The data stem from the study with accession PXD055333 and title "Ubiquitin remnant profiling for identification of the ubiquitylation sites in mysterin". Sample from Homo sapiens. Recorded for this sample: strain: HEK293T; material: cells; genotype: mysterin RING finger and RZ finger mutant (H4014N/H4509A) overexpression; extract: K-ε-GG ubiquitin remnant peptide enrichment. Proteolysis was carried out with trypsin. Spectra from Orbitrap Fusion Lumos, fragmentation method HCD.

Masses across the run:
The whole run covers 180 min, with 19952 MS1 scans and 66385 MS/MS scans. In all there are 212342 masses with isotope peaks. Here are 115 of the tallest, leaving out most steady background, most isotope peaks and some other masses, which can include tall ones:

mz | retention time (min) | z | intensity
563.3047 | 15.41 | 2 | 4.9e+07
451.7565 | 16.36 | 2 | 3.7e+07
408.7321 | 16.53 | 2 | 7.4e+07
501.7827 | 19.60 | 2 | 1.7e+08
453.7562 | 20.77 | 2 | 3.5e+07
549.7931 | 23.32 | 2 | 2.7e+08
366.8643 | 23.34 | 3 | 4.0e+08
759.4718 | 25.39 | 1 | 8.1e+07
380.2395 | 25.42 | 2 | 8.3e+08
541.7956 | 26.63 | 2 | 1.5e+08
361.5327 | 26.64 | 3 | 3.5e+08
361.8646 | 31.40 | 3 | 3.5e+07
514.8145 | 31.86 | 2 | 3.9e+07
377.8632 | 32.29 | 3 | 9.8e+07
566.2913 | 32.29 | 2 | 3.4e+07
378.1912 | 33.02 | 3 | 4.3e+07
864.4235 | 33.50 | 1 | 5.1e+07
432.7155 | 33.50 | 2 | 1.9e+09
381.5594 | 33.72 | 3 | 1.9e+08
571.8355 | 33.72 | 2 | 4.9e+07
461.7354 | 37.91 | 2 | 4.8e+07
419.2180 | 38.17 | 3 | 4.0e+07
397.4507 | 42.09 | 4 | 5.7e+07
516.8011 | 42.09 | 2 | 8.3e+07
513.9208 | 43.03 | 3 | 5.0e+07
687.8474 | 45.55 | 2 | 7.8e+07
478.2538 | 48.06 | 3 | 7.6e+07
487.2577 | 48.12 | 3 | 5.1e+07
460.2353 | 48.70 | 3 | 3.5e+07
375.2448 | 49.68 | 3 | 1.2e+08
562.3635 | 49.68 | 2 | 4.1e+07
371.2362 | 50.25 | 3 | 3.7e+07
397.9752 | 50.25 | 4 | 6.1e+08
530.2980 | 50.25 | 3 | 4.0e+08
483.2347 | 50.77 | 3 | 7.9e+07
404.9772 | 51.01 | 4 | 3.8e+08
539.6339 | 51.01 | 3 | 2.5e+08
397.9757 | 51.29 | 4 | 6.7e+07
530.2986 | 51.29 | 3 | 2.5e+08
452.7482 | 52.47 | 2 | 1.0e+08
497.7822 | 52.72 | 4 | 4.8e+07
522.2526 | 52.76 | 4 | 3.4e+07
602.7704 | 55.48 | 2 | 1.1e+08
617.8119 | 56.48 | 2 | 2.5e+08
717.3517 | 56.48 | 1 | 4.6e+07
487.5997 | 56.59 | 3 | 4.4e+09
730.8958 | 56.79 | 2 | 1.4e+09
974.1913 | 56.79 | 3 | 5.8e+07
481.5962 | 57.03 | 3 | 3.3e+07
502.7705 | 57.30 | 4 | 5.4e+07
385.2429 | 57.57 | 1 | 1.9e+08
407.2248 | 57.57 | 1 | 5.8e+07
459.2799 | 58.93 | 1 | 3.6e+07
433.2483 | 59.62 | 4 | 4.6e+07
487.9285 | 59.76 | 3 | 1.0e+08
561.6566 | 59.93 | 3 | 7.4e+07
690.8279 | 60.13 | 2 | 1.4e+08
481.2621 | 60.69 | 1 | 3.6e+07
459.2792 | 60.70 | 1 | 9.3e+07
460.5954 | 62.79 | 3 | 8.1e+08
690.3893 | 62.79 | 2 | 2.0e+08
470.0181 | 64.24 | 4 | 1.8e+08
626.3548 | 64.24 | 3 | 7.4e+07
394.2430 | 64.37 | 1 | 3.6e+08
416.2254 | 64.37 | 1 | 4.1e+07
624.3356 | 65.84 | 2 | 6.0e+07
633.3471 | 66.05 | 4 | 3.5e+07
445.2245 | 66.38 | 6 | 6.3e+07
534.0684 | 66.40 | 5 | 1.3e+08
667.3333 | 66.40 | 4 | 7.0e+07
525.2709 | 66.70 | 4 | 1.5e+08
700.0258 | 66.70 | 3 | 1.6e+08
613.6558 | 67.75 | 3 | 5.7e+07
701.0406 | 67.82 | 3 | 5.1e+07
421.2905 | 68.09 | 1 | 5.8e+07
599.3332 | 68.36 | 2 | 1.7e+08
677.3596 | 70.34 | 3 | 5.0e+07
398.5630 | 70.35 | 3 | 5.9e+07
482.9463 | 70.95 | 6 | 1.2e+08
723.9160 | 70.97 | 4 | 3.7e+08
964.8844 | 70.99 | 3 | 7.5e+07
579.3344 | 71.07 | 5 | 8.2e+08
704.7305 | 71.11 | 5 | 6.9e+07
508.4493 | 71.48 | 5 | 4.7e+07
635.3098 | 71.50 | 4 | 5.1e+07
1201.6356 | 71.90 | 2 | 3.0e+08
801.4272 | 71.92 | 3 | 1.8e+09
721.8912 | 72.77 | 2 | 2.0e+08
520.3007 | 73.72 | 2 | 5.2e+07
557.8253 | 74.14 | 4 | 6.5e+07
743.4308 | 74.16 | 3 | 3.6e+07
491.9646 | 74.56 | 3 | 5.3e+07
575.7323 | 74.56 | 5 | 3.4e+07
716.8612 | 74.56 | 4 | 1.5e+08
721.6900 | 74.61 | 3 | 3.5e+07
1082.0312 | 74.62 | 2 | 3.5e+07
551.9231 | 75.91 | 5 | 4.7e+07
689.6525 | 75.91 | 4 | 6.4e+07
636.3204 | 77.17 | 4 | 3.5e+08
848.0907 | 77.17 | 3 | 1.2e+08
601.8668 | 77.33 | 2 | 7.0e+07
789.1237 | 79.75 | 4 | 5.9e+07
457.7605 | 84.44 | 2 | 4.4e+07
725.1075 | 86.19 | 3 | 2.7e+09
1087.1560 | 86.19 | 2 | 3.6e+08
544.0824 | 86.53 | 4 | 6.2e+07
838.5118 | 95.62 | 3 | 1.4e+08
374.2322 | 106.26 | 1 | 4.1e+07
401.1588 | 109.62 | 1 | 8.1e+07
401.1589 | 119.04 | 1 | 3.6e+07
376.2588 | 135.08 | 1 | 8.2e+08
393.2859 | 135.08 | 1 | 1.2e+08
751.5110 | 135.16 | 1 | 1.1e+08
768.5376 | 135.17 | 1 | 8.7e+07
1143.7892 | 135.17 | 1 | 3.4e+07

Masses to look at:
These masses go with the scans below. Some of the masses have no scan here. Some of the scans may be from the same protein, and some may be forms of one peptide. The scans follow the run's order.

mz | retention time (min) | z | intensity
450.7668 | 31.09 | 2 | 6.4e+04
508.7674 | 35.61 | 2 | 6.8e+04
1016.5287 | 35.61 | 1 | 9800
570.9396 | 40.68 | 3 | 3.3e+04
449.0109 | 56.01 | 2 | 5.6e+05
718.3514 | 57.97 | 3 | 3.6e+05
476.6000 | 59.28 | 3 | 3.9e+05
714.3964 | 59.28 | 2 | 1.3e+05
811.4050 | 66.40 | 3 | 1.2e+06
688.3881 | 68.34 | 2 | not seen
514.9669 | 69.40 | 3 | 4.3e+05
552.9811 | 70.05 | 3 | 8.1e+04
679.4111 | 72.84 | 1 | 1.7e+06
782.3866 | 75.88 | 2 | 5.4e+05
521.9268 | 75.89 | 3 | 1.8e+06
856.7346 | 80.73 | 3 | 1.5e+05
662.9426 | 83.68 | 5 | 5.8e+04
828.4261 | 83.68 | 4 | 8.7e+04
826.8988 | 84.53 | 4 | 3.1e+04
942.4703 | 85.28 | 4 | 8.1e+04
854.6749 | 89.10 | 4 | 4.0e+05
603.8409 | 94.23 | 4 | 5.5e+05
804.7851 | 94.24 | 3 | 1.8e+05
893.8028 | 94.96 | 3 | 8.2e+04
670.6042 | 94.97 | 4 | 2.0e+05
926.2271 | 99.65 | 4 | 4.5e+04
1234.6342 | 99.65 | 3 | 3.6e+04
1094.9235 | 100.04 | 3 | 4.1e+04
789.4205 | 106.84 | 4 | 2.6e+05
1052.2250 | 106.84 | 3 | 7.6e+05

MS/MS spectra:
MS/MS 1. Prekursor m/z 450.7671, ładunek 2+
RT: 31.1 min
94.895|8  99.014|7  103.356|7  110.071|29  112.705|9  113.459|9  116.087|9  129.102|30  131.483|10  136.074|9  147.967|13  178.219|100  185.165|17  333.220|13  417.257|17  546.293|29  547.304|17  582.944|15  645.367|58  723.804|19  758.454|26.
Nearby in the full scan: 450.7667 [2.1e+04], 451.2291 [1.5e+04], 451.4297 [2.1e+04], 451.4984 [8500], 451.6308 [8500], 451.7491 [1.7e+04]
Fragment ions: {"y4": 645.367, "y3": 546.293, "y5": 758.454, "y2": 417.257}
Shortlist:
- AAIVEK[GG]R, 90%
- AALVEK[GG]R, 5%
Protein: Hexokinase HKDC1 (HKDC1, Q2TB90) (or a close relative)

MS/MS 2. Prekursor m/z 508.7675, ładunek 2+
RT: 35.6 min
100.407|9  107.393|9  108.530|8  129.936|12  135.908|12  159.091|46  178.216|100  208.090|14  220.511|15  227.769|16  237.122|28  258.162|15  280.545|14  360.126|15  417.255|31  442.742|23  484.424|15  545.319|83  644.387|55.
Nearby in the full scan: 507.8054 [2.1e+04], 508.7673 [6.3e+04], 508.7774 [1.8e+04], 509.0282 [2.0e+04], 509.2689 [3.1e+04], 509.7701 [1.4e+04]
Fragment ions: {"y3": 545.319, "y4": 644.387, "immonium W": 159.091, "y2": 417.255}
Shortlist:
- EGWVQK[GG]R, 98%
Protein: RAC-gamma serine/threonine-protein kinase (AKT3, Q9Y243)

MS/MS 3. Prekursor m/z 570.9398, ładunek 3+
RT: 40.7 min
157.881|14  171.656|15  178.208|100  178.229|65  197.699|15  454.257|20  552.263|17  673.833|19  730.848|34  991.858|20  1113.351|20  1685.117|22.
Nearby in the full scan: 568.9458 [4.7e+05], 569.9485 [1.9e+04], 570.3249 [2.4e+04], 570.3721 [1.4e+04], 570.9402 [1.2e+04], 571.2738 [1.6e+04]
Fragment ions: {"y11^2": 730.848, "y10^2": 673.833}
Shortlist:
- SYNK[GG]DLESAEERR, 60%
- other, 40%
Protein: 26S proteasome non-ATPase regulatory subunit 3 (PSMD3, O43242), if the peptide is right

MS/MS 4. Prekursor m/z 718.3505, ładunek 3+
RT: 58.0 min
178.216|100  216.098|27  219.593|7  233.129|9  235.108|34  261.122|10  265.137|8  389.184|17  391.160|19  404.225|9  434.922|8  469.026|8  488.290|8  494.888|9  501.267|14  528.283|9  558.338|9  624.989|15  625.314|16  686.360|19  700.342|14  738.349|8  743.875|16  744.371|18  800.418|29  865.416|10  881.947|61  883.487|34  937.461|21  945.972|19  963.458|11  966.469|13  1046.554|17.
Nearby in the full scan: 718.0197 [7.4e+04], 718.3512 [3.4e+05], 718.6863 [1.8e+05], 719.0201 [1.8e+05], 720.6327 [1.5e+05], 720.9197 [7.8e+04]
Fragment ions: {"y14^2": 881.947, "a2": 235.108, "y13^2": 800.418, "y15-NH3^2": 937.461, "y11^2": 686.360, "y15^2": 945.972, "b3": 391.160, "y12^2+i": 744.371, "y12^2": 743.875, "y5": 558.338}
Shortlist:
- DFQYIDRDGK[GG]DQGINVR, 90%
Protein: Epsin-2 (EPN2, O95208)

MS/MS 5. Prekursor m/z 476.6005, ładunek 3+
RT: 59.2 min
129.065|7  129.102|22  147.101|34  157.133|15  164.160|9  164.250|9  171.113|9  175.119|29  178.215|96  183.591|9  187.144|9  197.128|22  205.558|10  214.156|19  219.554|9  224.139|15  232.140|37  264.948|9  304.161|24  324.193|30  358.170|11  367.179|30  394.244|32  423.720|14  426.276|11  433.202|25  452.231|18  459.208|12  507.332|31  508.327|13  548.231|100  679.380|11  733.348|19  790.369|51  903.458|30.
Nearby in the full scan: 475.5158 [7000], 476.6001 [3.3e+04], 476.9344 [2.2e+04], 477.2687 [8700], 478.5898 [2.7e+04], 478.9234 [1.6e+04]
Fragment ions: {"y4": 548.231, "y5": 790.369, "b4-H2O": 394.244, "b5-H2O": 507.332, "y6": 903.458, "b3-NH3": 324.193, "y1": 175.119, "y3": 433.202, "y2": 304.161, "a2": 214.156, "y6^2": 452.231, "b2-H2O": 224.139, "int. K[GG]D": 358.170, "int. VA": 171.113}
Shortlist:
- QLVALLK[GG]DEER, 99%
Protein: Epsin-2 (EPN2, O95208)

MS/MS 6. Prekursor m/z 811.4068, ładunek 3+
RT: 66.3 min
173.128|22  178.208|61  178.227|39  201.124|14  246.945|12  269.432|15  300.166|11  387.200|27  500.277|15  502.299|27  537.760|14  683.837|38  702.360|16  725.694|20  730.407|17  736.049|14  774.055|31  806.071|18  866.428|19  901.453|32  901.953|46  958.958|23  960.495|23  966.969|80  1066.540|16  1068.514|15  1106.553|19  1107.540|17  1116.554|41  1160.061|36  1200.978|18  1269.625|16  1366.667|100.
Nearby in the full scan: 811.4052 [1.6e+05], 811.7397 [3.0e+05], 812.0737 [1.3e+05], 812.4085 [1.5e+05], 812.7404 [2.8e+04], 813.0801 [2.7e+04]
Fragment ions: {"y11": 1366.667, "y16^2": 966.969, "y15^2+i": 901.953, "y18^2": 1116.554, "y11^2": 683.837, "y19^2": 1160.061, "y15^2": 901.453, "y4": 502.299, "int. SGK[GG]": 387.200, "a2": 173.128, "y17^3": 725.694, "y9": 1106.553, "y18-H2O^2": 1107.540, "y6": 730.407, "b6": 702.360, "y10": 1269.625, "b9": 1066.540, "b4": 500.277, "b2": 201.124, "y5-H2O^2": 300.166}
Shortlist:
- ISGK[GG]MALNHPYFNDLDNQIK, 99%
Protein: Cyclin-dependent kinase 1 (CDK1, P06493)

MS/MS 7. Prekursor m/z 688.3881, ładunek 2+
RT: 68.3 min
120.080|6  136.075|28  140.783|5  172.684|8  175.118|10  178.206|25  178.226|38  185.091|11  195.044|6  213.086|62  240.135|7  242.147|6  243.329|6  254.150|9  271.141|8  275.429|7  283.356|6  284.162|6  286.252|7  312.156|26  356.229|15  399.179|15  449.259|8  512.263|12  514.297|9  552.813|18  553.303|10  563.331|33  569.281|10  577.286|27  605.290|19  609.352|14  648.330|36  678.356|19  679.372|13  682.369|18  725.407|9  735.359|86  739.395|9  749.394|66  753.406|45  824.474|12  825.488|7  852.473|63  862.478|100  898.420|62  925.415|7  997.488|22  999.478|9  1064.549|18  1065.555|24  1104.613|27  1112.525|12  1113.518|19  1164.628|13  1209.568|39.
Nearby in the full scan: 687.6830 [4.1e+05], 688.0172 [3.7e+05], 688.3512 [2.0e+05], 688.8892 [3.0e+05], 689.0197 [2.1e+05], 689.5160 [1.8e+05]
Fragment ions: {"y8": 862.478, "y7": 749.394, "y5": 563.331, "y9": 1104.613, "y6": 678.356, "y9^2": 552.813, "y10^2": 609.352, "y1": 175.118, "b3-H2O": 254.150, "b4": 514.297, "immonium F": 120.080, "int. GLA": 242.147}
Shortlist:
- GTIK[GG]LADFGLAR, 99%
Protein: Cyclin-dependent kinase 1 (CDK1, P06493)

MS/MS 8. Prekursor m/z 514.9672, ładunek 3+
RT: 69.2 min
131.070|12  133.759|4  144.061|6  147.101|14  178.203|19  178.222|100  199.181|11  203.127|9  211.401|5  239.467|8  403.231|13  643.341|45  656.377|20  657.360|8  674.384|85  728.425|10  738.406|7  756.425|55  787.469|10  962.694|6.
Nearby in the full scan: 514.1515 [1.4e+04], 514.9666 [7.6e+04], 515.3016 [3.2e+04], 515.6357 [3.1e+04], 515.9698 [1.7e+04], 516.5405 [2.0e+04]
Fragment ions: {"y7": 674.384, "b7": 756.425, "b6": 643.341, "y7-H2O": 656.377, "y4": 403.231, "y8": 787.469, "y7-NH3": 657.360}
Shortlist:
- KQSLGELIGTLNAAK, 90%
Protein: Triosephosphate isomerase (TPI1, P60174)

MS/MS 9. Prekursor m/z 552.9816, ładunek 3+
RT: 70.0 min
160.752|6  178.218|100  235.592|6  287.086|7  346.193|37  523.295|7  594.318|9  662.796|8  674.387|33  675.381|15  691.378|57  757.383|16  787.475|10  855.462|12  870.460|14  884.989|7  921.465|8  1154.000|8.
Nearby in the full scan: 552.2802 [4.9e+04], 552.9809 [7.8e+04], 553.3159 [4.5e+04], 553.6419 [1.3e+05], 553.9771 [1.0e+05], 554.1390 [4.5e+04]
Compared with scan 8, the neutral mass is about 114.04 Da heavier. The peaks in common include scan 8's y7 and y8. Shifted by that mass: that scan's b6 to 757.383, b7 to 870.460.
Fragment ions: {"y7": 674.387, "b6": 757.383, "b7": 870.460, "y8": 787.475}
Shortlist:
- K[GG]QSLGELIGTLNAAK, 60%
- other, 40%
Protein: Triosephosphate isomerase (TPI1, P60174), if the peptide is right

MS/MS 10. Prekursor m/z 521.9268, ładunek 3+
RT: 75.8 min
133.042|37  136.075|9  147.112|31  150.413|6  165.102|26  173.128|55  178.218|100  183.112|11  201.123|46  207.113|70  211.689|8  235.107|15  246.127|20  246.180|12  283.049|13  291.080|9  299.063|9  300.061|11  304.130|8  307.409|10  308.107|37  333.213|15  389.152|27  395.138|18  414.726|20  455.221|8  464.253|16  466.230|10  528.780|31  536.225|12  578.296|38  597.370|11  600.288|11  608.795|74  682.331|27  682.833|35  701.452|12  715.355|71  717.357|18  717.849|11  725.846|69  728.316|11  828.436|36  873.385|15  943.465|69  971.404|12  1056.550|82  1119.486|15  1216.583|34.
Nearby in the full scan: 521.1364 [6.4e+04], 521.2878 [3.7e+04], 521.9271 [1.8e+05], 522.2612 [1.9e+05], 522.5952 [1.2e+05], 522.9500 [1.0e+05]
Fragment ions: {"y9": 1056.550, "y10^2": 608.795, "y6": 715.355, "int. SF-CO": 207.113, "y12^2": 725.846, "y8": 943.465, "a2": 173.128, "b2": 201.123, "y5": 578.296, "immonium C(cam)": 133.042, "int. FC[Carbamidomethyl]": 308.107, "y7": 828.436, "y11^2+i": 682.833, "y10": 1216.583, "y1": 147.112, "y9^2": 528.780, "y11^2": 682.331, "int. C[Carbamidomethyl]LD": 389.152, "y7^2": 414.726, "int. SFC[Carbamidomethyl]": 395.138, "y4": 464.253, "y3": 333.213, "int. SF": 235.107, "y2": 246.180, "y10-NH3^2": 600.288, "b2-H2O": 183.112, "y11^3": 455.221}
Shortlist:
- ISFC[Carbamidomethyl]LDIHNMSVK, 99%
Protein: 26S proteasome non-ATPase regulatory subunit 3 (PSMD3, O43242)

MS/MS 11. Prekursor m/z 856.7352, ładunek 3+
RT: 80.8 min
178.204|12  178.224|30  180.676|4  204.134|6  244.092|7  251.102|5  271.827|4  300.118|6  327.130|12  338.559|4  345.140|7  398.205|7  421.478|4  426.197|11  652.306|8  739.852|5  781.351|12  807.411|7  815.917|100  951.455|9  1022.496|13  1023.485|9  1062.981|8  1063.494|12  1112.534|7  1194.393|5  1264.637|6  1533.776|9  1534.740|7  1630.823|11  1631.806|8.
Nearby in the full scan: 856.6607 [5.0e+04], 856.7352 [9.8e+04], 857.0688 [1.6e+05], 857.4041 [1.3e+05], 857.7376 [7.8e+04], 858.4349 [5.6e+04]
Fragment ions: {"y14^2": 815.917, "y9": 1022.496, "b4-H2O": 327.130, "y6": 781.351, "y14": 1630.823, "b5-H2O": 426.197, "y13": 1533.776, "y8": 951.455, "y5": 652.306, "y18^2": 1062.981, "b3": 244.092, "y14-NH3^2": 807.411, "b4": 345.140, "y19^2": 1112.534, "y2": 204.134, "y10": 1264.637, "int. SY": 251.102}
Shortlist:
- GDATVSYEDPPTAK[GG]AAVEWFDGK, 99%
Protein: RNA-binding protein EWS (EWSR1, Q01844)

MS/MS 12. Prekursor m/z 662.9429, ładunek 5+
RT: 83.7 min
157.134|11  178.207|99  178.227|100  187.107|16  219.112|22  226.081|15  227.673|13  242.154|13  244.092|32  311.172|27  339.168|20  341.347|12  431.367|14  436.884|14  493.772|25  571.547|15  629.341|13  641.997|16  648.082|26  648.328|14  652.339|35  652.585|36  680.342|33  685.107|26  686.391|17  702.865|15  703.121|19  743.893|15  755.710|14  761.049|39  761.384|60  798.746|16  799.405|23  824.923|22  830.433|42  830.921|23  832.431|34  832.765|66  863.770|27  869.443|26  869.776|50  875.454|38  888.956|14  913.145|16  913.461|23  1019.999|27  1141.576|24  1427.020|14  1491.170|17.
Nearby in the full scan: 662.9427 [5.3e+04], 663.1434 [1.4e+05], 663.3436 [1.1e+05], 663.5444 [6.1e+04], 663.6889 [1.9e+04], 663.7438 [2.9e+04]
Fragment ions: {"y20^3+i": 832.765, "y18^3+i": 761.384, "y18^3": 761.049, "y20^3": 832.431, "y17^3": 680.342, "b2": 244.092, "y17^2": 1019.999, "y9^2": 493.772, "b7-NH3": 799.405, "b14^2": 913.461, "y14^2": 824.923, "b3-H2O": 339.168, "y6": 686.391, "y19^3": 798.746, "y16^3": 641.997, "b2-H2O": 226.081, "y15^2": 888.956, "y11^2": 629.341}
Shortlist:
- ENIFAIQTLK[GG]DFQYIDRDGKDQGINVR, 90%
Protein: Epsin-2 (EPN2, O95208)

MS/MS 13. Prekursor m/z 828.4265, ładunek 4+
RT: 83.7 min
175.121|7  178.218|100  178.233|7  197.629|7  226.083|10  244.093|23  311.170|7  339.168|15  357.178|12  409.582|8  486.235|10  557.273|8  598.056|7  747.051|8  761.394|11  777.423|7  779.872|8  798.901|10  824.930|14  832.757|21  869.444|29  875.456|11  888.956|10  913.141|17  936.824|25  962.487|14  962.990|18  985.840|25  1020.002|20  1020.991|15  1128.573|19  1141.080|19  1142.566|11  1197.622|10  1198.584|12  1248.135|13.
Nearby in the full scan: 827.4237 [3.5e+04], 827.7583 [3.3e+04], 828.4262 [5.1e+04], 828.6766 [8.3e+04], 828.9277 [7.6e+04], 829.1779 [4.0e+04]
The same neutral mass as scan 12, at another charge and at about the same time. Recurring here: that scan's b2, y14^2, y15^2 and y17^2.
Fragment ions: {"b2": 244.093, "y17^2": 1020.002, "y18^2": 1141.080, "y16^2+i": 962.990, "b3-H2O": 339.168, "y14^2": 824.930, "y16^2": 962.487, "y20^2": 1248.135, "b3": 357.178, "b2-H2O": 226.083, "y15^2": 888.956, "b4-H2O": 486.235, "y19^2": 1197.622, "b5-H2O": 557.273, "y1": 175.121}
Shortlist:
- ENIFAIQTLK[GG]DFQYIDRDGKDQGINVR, 90%
Protein: Epsin-2 (EPN2, O95208)

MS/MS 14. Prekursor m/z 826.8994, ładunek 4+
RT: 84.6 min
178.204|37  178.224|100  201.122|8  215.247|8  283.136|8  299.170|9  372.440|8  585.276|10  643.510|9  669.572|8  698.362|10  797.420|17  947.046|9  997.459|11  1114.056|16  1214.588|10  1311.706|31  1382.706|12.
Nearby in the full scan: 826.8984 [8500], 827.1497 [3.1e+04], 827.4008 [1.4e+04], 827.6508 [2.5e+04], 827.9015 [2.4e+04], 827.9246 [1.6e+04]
Fragment ions: {"y12": 1311.706, "y7": 797.420, "y19^2": 1114.056, "b18^2": 997.459, "y5": 585.276, "y6": 698.362, "b13-H2O": 1214.588, "b2": 201.122}
Shortlist:
- VTN[Deamidated]GAFTGEISPGMIK[GG]DC[Carbamidomethyl]GATWVVLGHSER, 60%
- other, 40%
Protein: Triosephosphate isomerase (TPI1, P60174), if the peptide is right

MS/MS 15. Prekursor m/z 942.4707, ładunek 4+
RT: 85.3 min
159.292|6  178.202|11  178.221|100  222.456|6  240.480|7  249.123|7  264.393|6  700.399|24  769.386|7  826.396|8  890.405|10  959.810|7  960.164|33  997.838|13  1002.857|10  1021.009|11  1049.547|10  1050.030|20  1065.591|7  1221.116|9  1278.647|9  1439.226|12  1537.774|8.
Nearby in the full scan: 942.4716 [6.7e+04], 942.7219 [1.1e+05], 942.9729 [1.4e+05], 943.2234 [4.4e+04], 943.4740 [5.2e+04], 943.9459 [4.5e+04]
Fragment ions: {"y6": 700.399, "b20-NH3^2": 1050.030, "y24^2": 1439.226, "y16^2": 1021.009, "b10": 890.405, "y17^2": 1049.547, "y14^2": 826.396, "y13": 1537.774, "y24^3": 959.810, "y13^2": 769.386}
Shortlist:
- AGGSASAM[Oxidation]LQPLLDNQVGFK[GG]NMQNVEHVPLSLDR, 60%
- other, 40%
Protein: Proteasome subunit beta type-1 (PSMB1, P20618), if the peptide is right

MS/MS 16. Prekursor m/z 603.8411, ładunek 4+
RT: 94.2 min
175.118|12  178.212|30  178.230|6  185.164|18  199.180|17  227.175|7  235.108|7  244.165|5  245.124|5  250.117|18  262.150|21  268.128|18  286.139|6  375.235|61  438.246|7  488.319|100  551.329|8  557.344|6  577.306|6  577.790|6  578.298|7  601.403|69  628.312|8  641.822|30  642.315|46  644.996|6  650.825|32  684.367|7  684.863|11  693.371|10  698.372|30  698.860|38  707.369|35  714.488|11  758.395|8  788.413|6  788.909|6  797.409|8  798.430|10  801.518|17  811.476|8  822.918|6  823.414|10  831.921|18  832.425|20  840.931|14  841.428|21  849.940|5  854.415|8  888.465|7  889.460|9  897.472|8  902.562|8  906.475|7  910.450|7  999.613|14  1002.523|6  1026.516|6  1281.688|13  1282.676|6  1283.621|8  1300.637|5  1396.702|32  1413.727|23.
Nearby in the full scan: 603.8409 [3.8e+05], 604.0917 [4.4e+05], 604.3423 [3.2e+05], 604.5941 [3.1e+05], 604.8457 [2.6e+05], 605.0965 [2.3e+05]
Fragment ions: {"y4": 488.319, "y5": 601.403, "y3": 375.235, "b10-NH3^2": 642.315, "b11-NH3^2": 698.860, "b11^2": 707.369, "b10^2": 650.825, "b11-NH3": 1396.702, "b10-H2O^2": 641.822, "b11": 1413.727, "b14-NH3^2": 841.428, "y2": 262.150, "int. PTS-H2O": 268.128, "y7": 801.518, "int. LL-CO": 199.180, "b14-H2O^2": 840.931, "y9": 999.613, "y1": 175.118, "y6": 714.488, "b7-NH3": 889.460, "b10-NH3": 1283.621, "b13-H2O^2": 797.409, "b15-H2O^2": 897.472, "y8": 902.562, "b7-H2O": 888.465, "b7": 906.475, "int. LL": 227.175, "b9-NH3^2": 577.790, "int. PTS": 286.139, "b8-NH3": 1026.516, "y2-NH3": 245.124, "b10": 1300.637, "b14^2": 849.940}
Shortlist:
- QWLDLHLHQEIPTSLLILSR, 99%
Protein: Mitochondrial proton/calcium exchanger protein (LETM1, O95202)

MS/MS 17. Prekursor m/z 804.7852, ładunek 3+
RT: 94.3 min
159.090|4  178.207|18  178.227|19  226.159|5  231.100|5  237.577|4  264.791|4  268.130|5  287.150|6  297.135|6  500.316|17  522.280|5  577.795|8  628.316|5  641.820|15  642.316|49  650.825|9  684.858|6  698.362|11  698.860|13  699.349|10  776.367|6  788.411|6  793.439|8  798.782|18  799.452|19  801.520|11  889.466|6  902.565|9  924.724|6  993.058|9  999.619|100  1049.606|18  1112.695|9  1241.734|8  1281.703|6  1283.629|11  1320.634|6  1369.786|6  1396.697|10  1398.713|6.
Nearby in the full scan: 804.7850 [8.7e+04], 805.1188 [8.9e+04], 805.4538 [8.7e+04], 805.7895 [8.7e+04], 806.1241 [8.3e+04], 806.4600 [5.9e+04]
The same neutral mass as scan 16, in a different charge state and at about the same time. The peaks in common include that scan's b10^2, y7, y8 and y9.
Fragment ions: {"y9": 999.619, "b10-NH3^2": 642.316, "prec-H2O^3": 798.782, "y18^2": 1049.606, "y9^2": 500.316, "b10-H2O^2": 641.820, "b11-NH3^2": 698.860, "y7": 801.520, "b10-NH3": 1283.629, "b11-H2O^2": 698.362, "b11-NH3": 1396.697, "y17^2": 993.058, "b10^2": 650.825, "y8": 902.565, "y10": 1112.695, "y11": 1241.734, "b9-NH3^2": 577.795, "b6-NH3": 776.367, "y12": 1369.786, "b2-H2O": 297.135, "a2": 287.150, "b7-NH3": 889.466, "b8^2": 522.280, "immonium W": 159.090}
Shortlist:
- QWLDLHLHQEIPTSLLILSR, 90%
Protein: Mitochondrial proton/calcium exchanger protein (LETM1, O95202)

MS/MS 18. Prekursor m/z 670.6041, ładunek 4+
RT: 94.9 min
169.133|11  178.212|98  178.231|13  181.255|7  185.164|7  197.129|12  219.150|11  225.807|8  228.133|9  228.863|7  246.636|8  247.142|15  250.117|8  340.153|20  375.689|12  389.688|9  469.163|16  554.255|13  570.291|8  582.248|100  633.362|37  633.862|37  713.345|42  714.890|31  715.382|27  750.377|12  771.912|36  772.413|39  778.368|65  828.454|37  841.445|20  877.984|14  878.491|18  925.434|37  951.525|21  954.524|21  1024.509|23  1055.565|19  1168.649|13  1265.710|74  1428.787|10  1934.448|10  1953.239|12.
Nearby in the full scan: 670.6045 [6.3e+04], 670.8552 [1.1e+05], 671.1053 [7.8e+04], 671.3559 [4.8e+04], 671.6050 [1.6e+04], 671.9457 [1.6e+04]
Fragment ions: {"b5": 582.248, "y10": 1265.710, "b7": 778.368, "y5": 713.345, "y12^2+i": 772.413, "b8": 925.434, "y10^2+i": 633.862, "y10^2": 633.362, "y13^2": 828.454, "y12^2": 771.912, "y11^2": 714.890, "b9": 1024.509, "y7": 954.524, "y15^2": 951.525, "y6": 841.445, "b6^2": 340.153, "y8": 1055.565, "y14^2+i": 878.491, "b4": 469.163, "int. VF": 247.142, "y14^2": 877.984, "y9": 1168.649, "a5": 554.255, "a7": 750.377, "int. PV": 197.129, "int. VF-CO": 219.150, "int. PV-CO": 169.133, "y11": 1428.787, "int. NI": 228.133, "b7^2": 389.688}
Shortlist:
- HC[Carbamidomethyl]GNIPVFVINYPLTLKPFYMR, 99%
Protein: Asparaginyl-tRNA synthetase (NARS2, Q96I59)

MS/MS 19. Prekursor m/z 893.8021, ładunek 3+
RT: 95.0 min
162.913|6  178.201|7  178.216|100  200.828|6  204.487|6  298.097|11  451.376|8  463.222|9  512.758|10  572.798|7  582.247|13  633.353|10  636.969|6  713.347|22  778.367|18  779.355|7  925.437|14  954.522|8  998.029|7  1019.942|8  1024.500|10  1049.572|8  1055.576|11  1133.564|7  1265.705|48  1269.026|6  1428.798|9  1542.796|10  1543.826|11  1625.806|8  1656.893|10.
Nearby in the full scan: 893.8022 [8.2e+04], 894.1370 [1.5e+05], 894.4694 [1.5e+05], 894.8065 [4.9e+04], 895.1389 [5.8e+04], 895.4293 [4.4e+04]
The same neutral mass as scan 18, in a different charge state and at about the same time. The peaks in common include scan 18's b8, b9, y5, y7, y8, y10, y10^2 and y11.
Fragment ions: {"y10": 1265.705, "y5": 713.347, "b7": 778.367, "b8": 925.437, "b5": 582.247, "y8": 1055.576, "b2": 298.097, "b9": 1024.500, "b9^2": 512.758, "y12": 1542.796, "y10^2": 633.353, "b8^2": 463.222, "y11": 1428.798, "y7": 954.522, "y17^2": 1049.572}
Shortlist:
- HC[Carbamidomethyl]GNIPVFVINYPLTLKPFYMR, 99%
Protein: Asparaginyl-tRNA synthetase (NARS2, Q96I59)

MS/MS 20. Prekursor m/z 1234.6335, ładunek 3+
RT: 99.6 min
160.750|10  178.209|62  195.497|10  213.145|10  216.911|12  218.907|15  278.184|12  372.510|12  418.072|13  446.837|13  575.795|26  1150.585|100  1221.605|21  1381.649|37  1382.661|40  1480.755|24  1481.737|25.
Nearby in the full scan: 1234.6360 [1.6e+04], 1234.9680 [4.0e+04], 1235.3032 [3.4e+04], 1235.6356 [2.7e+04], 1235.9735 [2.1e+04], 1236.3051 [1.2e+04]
Fragment ions: {"y10": 1150.585, "y12+i": 1382.661, "y12": 1381.649, "y10^2": 575.795, "y11": 1221.605}
Shortlist:
- QSLGELIGTLNAAK[GG]VPADTEVVC[Carbamidomethyl]APPTAYIDFAR, 60%
- other, 40%
Protein: Triosephosphate isomerase (TPI1, P60174), if the peptide is right

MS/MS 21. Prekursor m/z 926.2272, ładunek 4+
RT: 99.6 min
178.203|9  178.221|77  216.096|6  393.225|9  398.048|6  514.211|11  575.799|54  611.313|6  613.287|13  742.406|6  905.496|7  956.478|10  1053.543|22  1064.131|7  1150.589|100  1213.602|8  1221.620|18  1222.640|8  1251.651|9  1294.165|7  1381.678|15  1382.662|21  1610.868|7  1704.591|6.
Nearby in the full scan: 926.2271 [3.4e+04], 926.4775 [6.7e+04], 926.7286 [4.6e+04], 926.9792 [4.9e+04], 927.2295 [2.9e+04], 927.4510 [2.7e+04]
Fragment ions: {"y10": 1150.589, "y10^2": 575.799, "y9": 1053.543, "y11": 1221.620, "y12": 1381.678, "int. PADTEV": 613.287, "int. PADTE": 514.211, "y8": 956.478, "y3": 393.225, "b13-NH3": 1251.651, "b2": 216.096, "y11^2": 611.313}
Shortlist:
- QSLGELIGTLNAAK[GG]VPADTEVVC[Carbamidomethyl]APPTAYIDFAR, 60%
- other, 40%
Protein: Triosephosphate isomerase (TPI1, P60174), if the peptide is right

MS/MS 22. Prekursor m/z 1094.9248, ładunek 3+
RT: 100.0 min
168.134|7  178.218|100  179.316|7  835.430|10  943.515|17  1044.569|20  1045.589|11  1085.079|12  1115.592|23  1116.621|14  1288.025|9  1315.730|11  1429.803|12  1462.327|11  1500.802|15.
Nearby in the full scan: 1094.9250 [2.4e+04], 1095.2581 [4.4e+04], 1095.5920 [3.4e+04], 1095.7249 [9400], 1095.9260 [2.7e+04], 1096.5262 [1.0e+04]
Fragment ions: {"y11": 1115.592, "y10": 1044.569, "y9": 943.515, "y15": 1500.802, "y13": 1315.730, "b16^2": 835.430}
Shortlist:
- KAAIISAEGDSK[GG]AAELIANSLATAGDGLIELR, 45%
- K[GG]AAIISAEGDSKAAELIANSLATAGDGLIELR, 15%
- other, 40%
Protein: Prohibitin 1 (PHB1, P35232), if the peptide is right

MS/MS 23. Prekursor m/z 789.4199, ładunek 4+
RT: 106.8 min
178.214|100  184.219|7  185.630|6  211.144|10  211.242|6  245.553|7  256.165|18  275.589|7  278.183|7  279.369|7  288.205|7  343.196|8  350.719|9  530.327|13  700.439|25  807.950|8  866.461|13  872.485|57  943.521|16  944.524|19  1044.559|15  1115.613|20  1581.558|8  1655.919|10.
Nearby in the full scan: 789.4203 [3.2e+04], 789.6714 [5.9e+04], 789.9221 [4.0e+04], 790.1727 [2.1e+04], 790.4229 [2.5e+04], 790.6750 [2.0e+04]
Fragment ions: {"y8": 872.485, "y6": 700.439, "y11": 1115.613, "b3": 256.165, "y9": 943.521, "y10": 1044.559, "y4": 530.327, "y6^2": 350.719, "y2": 288.205}
Shortlist:
- AAIISAEGDSK[GG]AAELIANSLATAGDGLIELR, 90%
Protein: Prohibitin 1 (PHB1, P35232)

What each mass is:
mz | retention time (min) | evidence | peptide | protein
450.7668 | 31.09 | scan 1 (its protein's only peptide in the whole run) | AAIVEK[GG]R | HKDC1 (or a close relative) (rests on one peptide)
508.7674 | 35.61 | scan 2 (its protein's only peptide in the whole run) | EGWVQK[GG]R | AKT3 (rests on one peptide)
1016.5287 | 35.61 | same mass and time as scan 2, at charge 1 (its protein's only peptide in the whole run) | EGWVQK[GG]R | AKT3 (rests on one peptide)
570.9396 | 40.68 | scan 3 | SYNK[GG]DLESAEERR (uncertain) | PSMD3, if the peptide is right
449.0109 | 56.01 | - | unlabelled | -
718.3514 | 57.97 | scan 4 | DFQYIDRDGK[GG]DQGINVR | EPN2
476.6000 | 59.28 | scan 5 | QLVALLK[GG]DEER | EPN2
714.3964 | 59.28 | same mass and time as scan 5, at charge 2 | QLVALLK[GG]DEER | EPN2
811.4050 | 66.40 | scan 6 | ISGK[GG]MALNHPYFNDLDNQIK | CDK1
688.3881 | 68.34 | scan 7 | GTIK[GG]LADFGLAR | CDK1
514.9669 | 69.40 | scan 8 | KQSLGELIGTLNAAK | TPI1
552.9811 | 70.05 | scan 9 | K[GG]QSLGELIGTLNAAK (uncertain) | TPI1, if the peptide is right
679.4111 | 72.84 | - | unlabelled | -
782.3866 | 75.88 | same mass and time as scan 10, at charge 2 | ISFC[Carbamidomethyl]LDIHNMSVK | PSMD3
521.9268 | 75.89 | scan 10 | ISFC[Carbamidomethyl]LDIHNMSVK | PSMD3
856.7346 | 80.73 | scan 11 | GDATVSYEDPPTAK[GG]AAVEWFDGK | EWSR1
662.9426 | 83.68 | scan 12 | ENIFAIQTLK[GG]DFQYIDRDGKDQGINVR | EPN2
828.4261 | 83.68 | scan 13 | ENIFAIQTLK[GG]DFQYIDRDGKDQGINVR | EPN2
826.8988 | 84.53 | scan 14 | VTN[Deamidated]GAFTGEISPGMIK[GG]DC[Carbamidomethyl]GATWVVLGHSER (uncertain) | TPI1, if the peptide is right
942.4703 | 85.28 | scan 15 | AGGSASAM[Oxidation]LQPLLDNQVGFK[GG]NMQNVEHVPLSLDR (uncertain) | PSMB1, if the peptide is right
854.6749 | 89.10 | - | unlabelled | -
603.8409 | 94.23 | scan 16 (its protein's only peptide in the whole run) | QWLDLHLHQEIPTSLLILSR | LETM1 (rests on one peptide)
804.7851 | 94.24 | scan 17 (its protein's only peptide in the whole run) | QWLDLHLHQEIPTSLLILSR | LETM1 (rests on one peptide)
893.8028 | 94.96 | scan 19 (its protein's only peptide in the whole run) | HC[Carbamidomethyl]GNIPVFVINYPLTLKPFYMR | NARS2 (rests on one peptide)
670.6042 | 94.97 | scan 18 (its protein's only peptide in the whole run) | HC[Carbamidomethyl]GNIPVFVINYPLTLKPFYMR | NARS2 (rests on one peptide)
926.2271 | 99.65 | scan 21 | QSLGELIGTLNAAK[GG]VPADTEVVC[Carbamidomethyl]APPTAYIDFAR (uncertain) | TPI1, if the peptide is right
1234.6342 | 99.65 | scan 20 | QSLGELIGTLNAAK[GG]VPADTEVVC[Carbamidomethyl]APPTAYIDFAR (uncertain) | TPI1, if the peptide is right
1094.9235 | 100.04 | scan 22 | KAAIISAEGDSK[GG]AAELIANSLATAGDGLIELR (only a guess) | PHB1, if the peptide is right
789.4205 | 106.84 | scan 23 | AAIISAEGDSK[GG]AAELIANSLATAGDGLIELR | PHB1
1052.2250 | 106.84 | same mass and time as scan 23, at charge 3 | AAIISAEGDSK[GG]AAELIANSLATAGDGLIELR | PHB1

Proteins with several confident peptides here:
- Scans 4, 5, 12 and 13: 3 peptides of Epsin-2 (EPN2, O95208). These scans cover residues 98-124 and 129-139 of its 641 residues.
- Scans 6 and 7: 2 peptides of Cyclin-dependent kinase 1 (CDK1, P06493). These scans cover residues 140-151 and 276-295 of its 297 residues.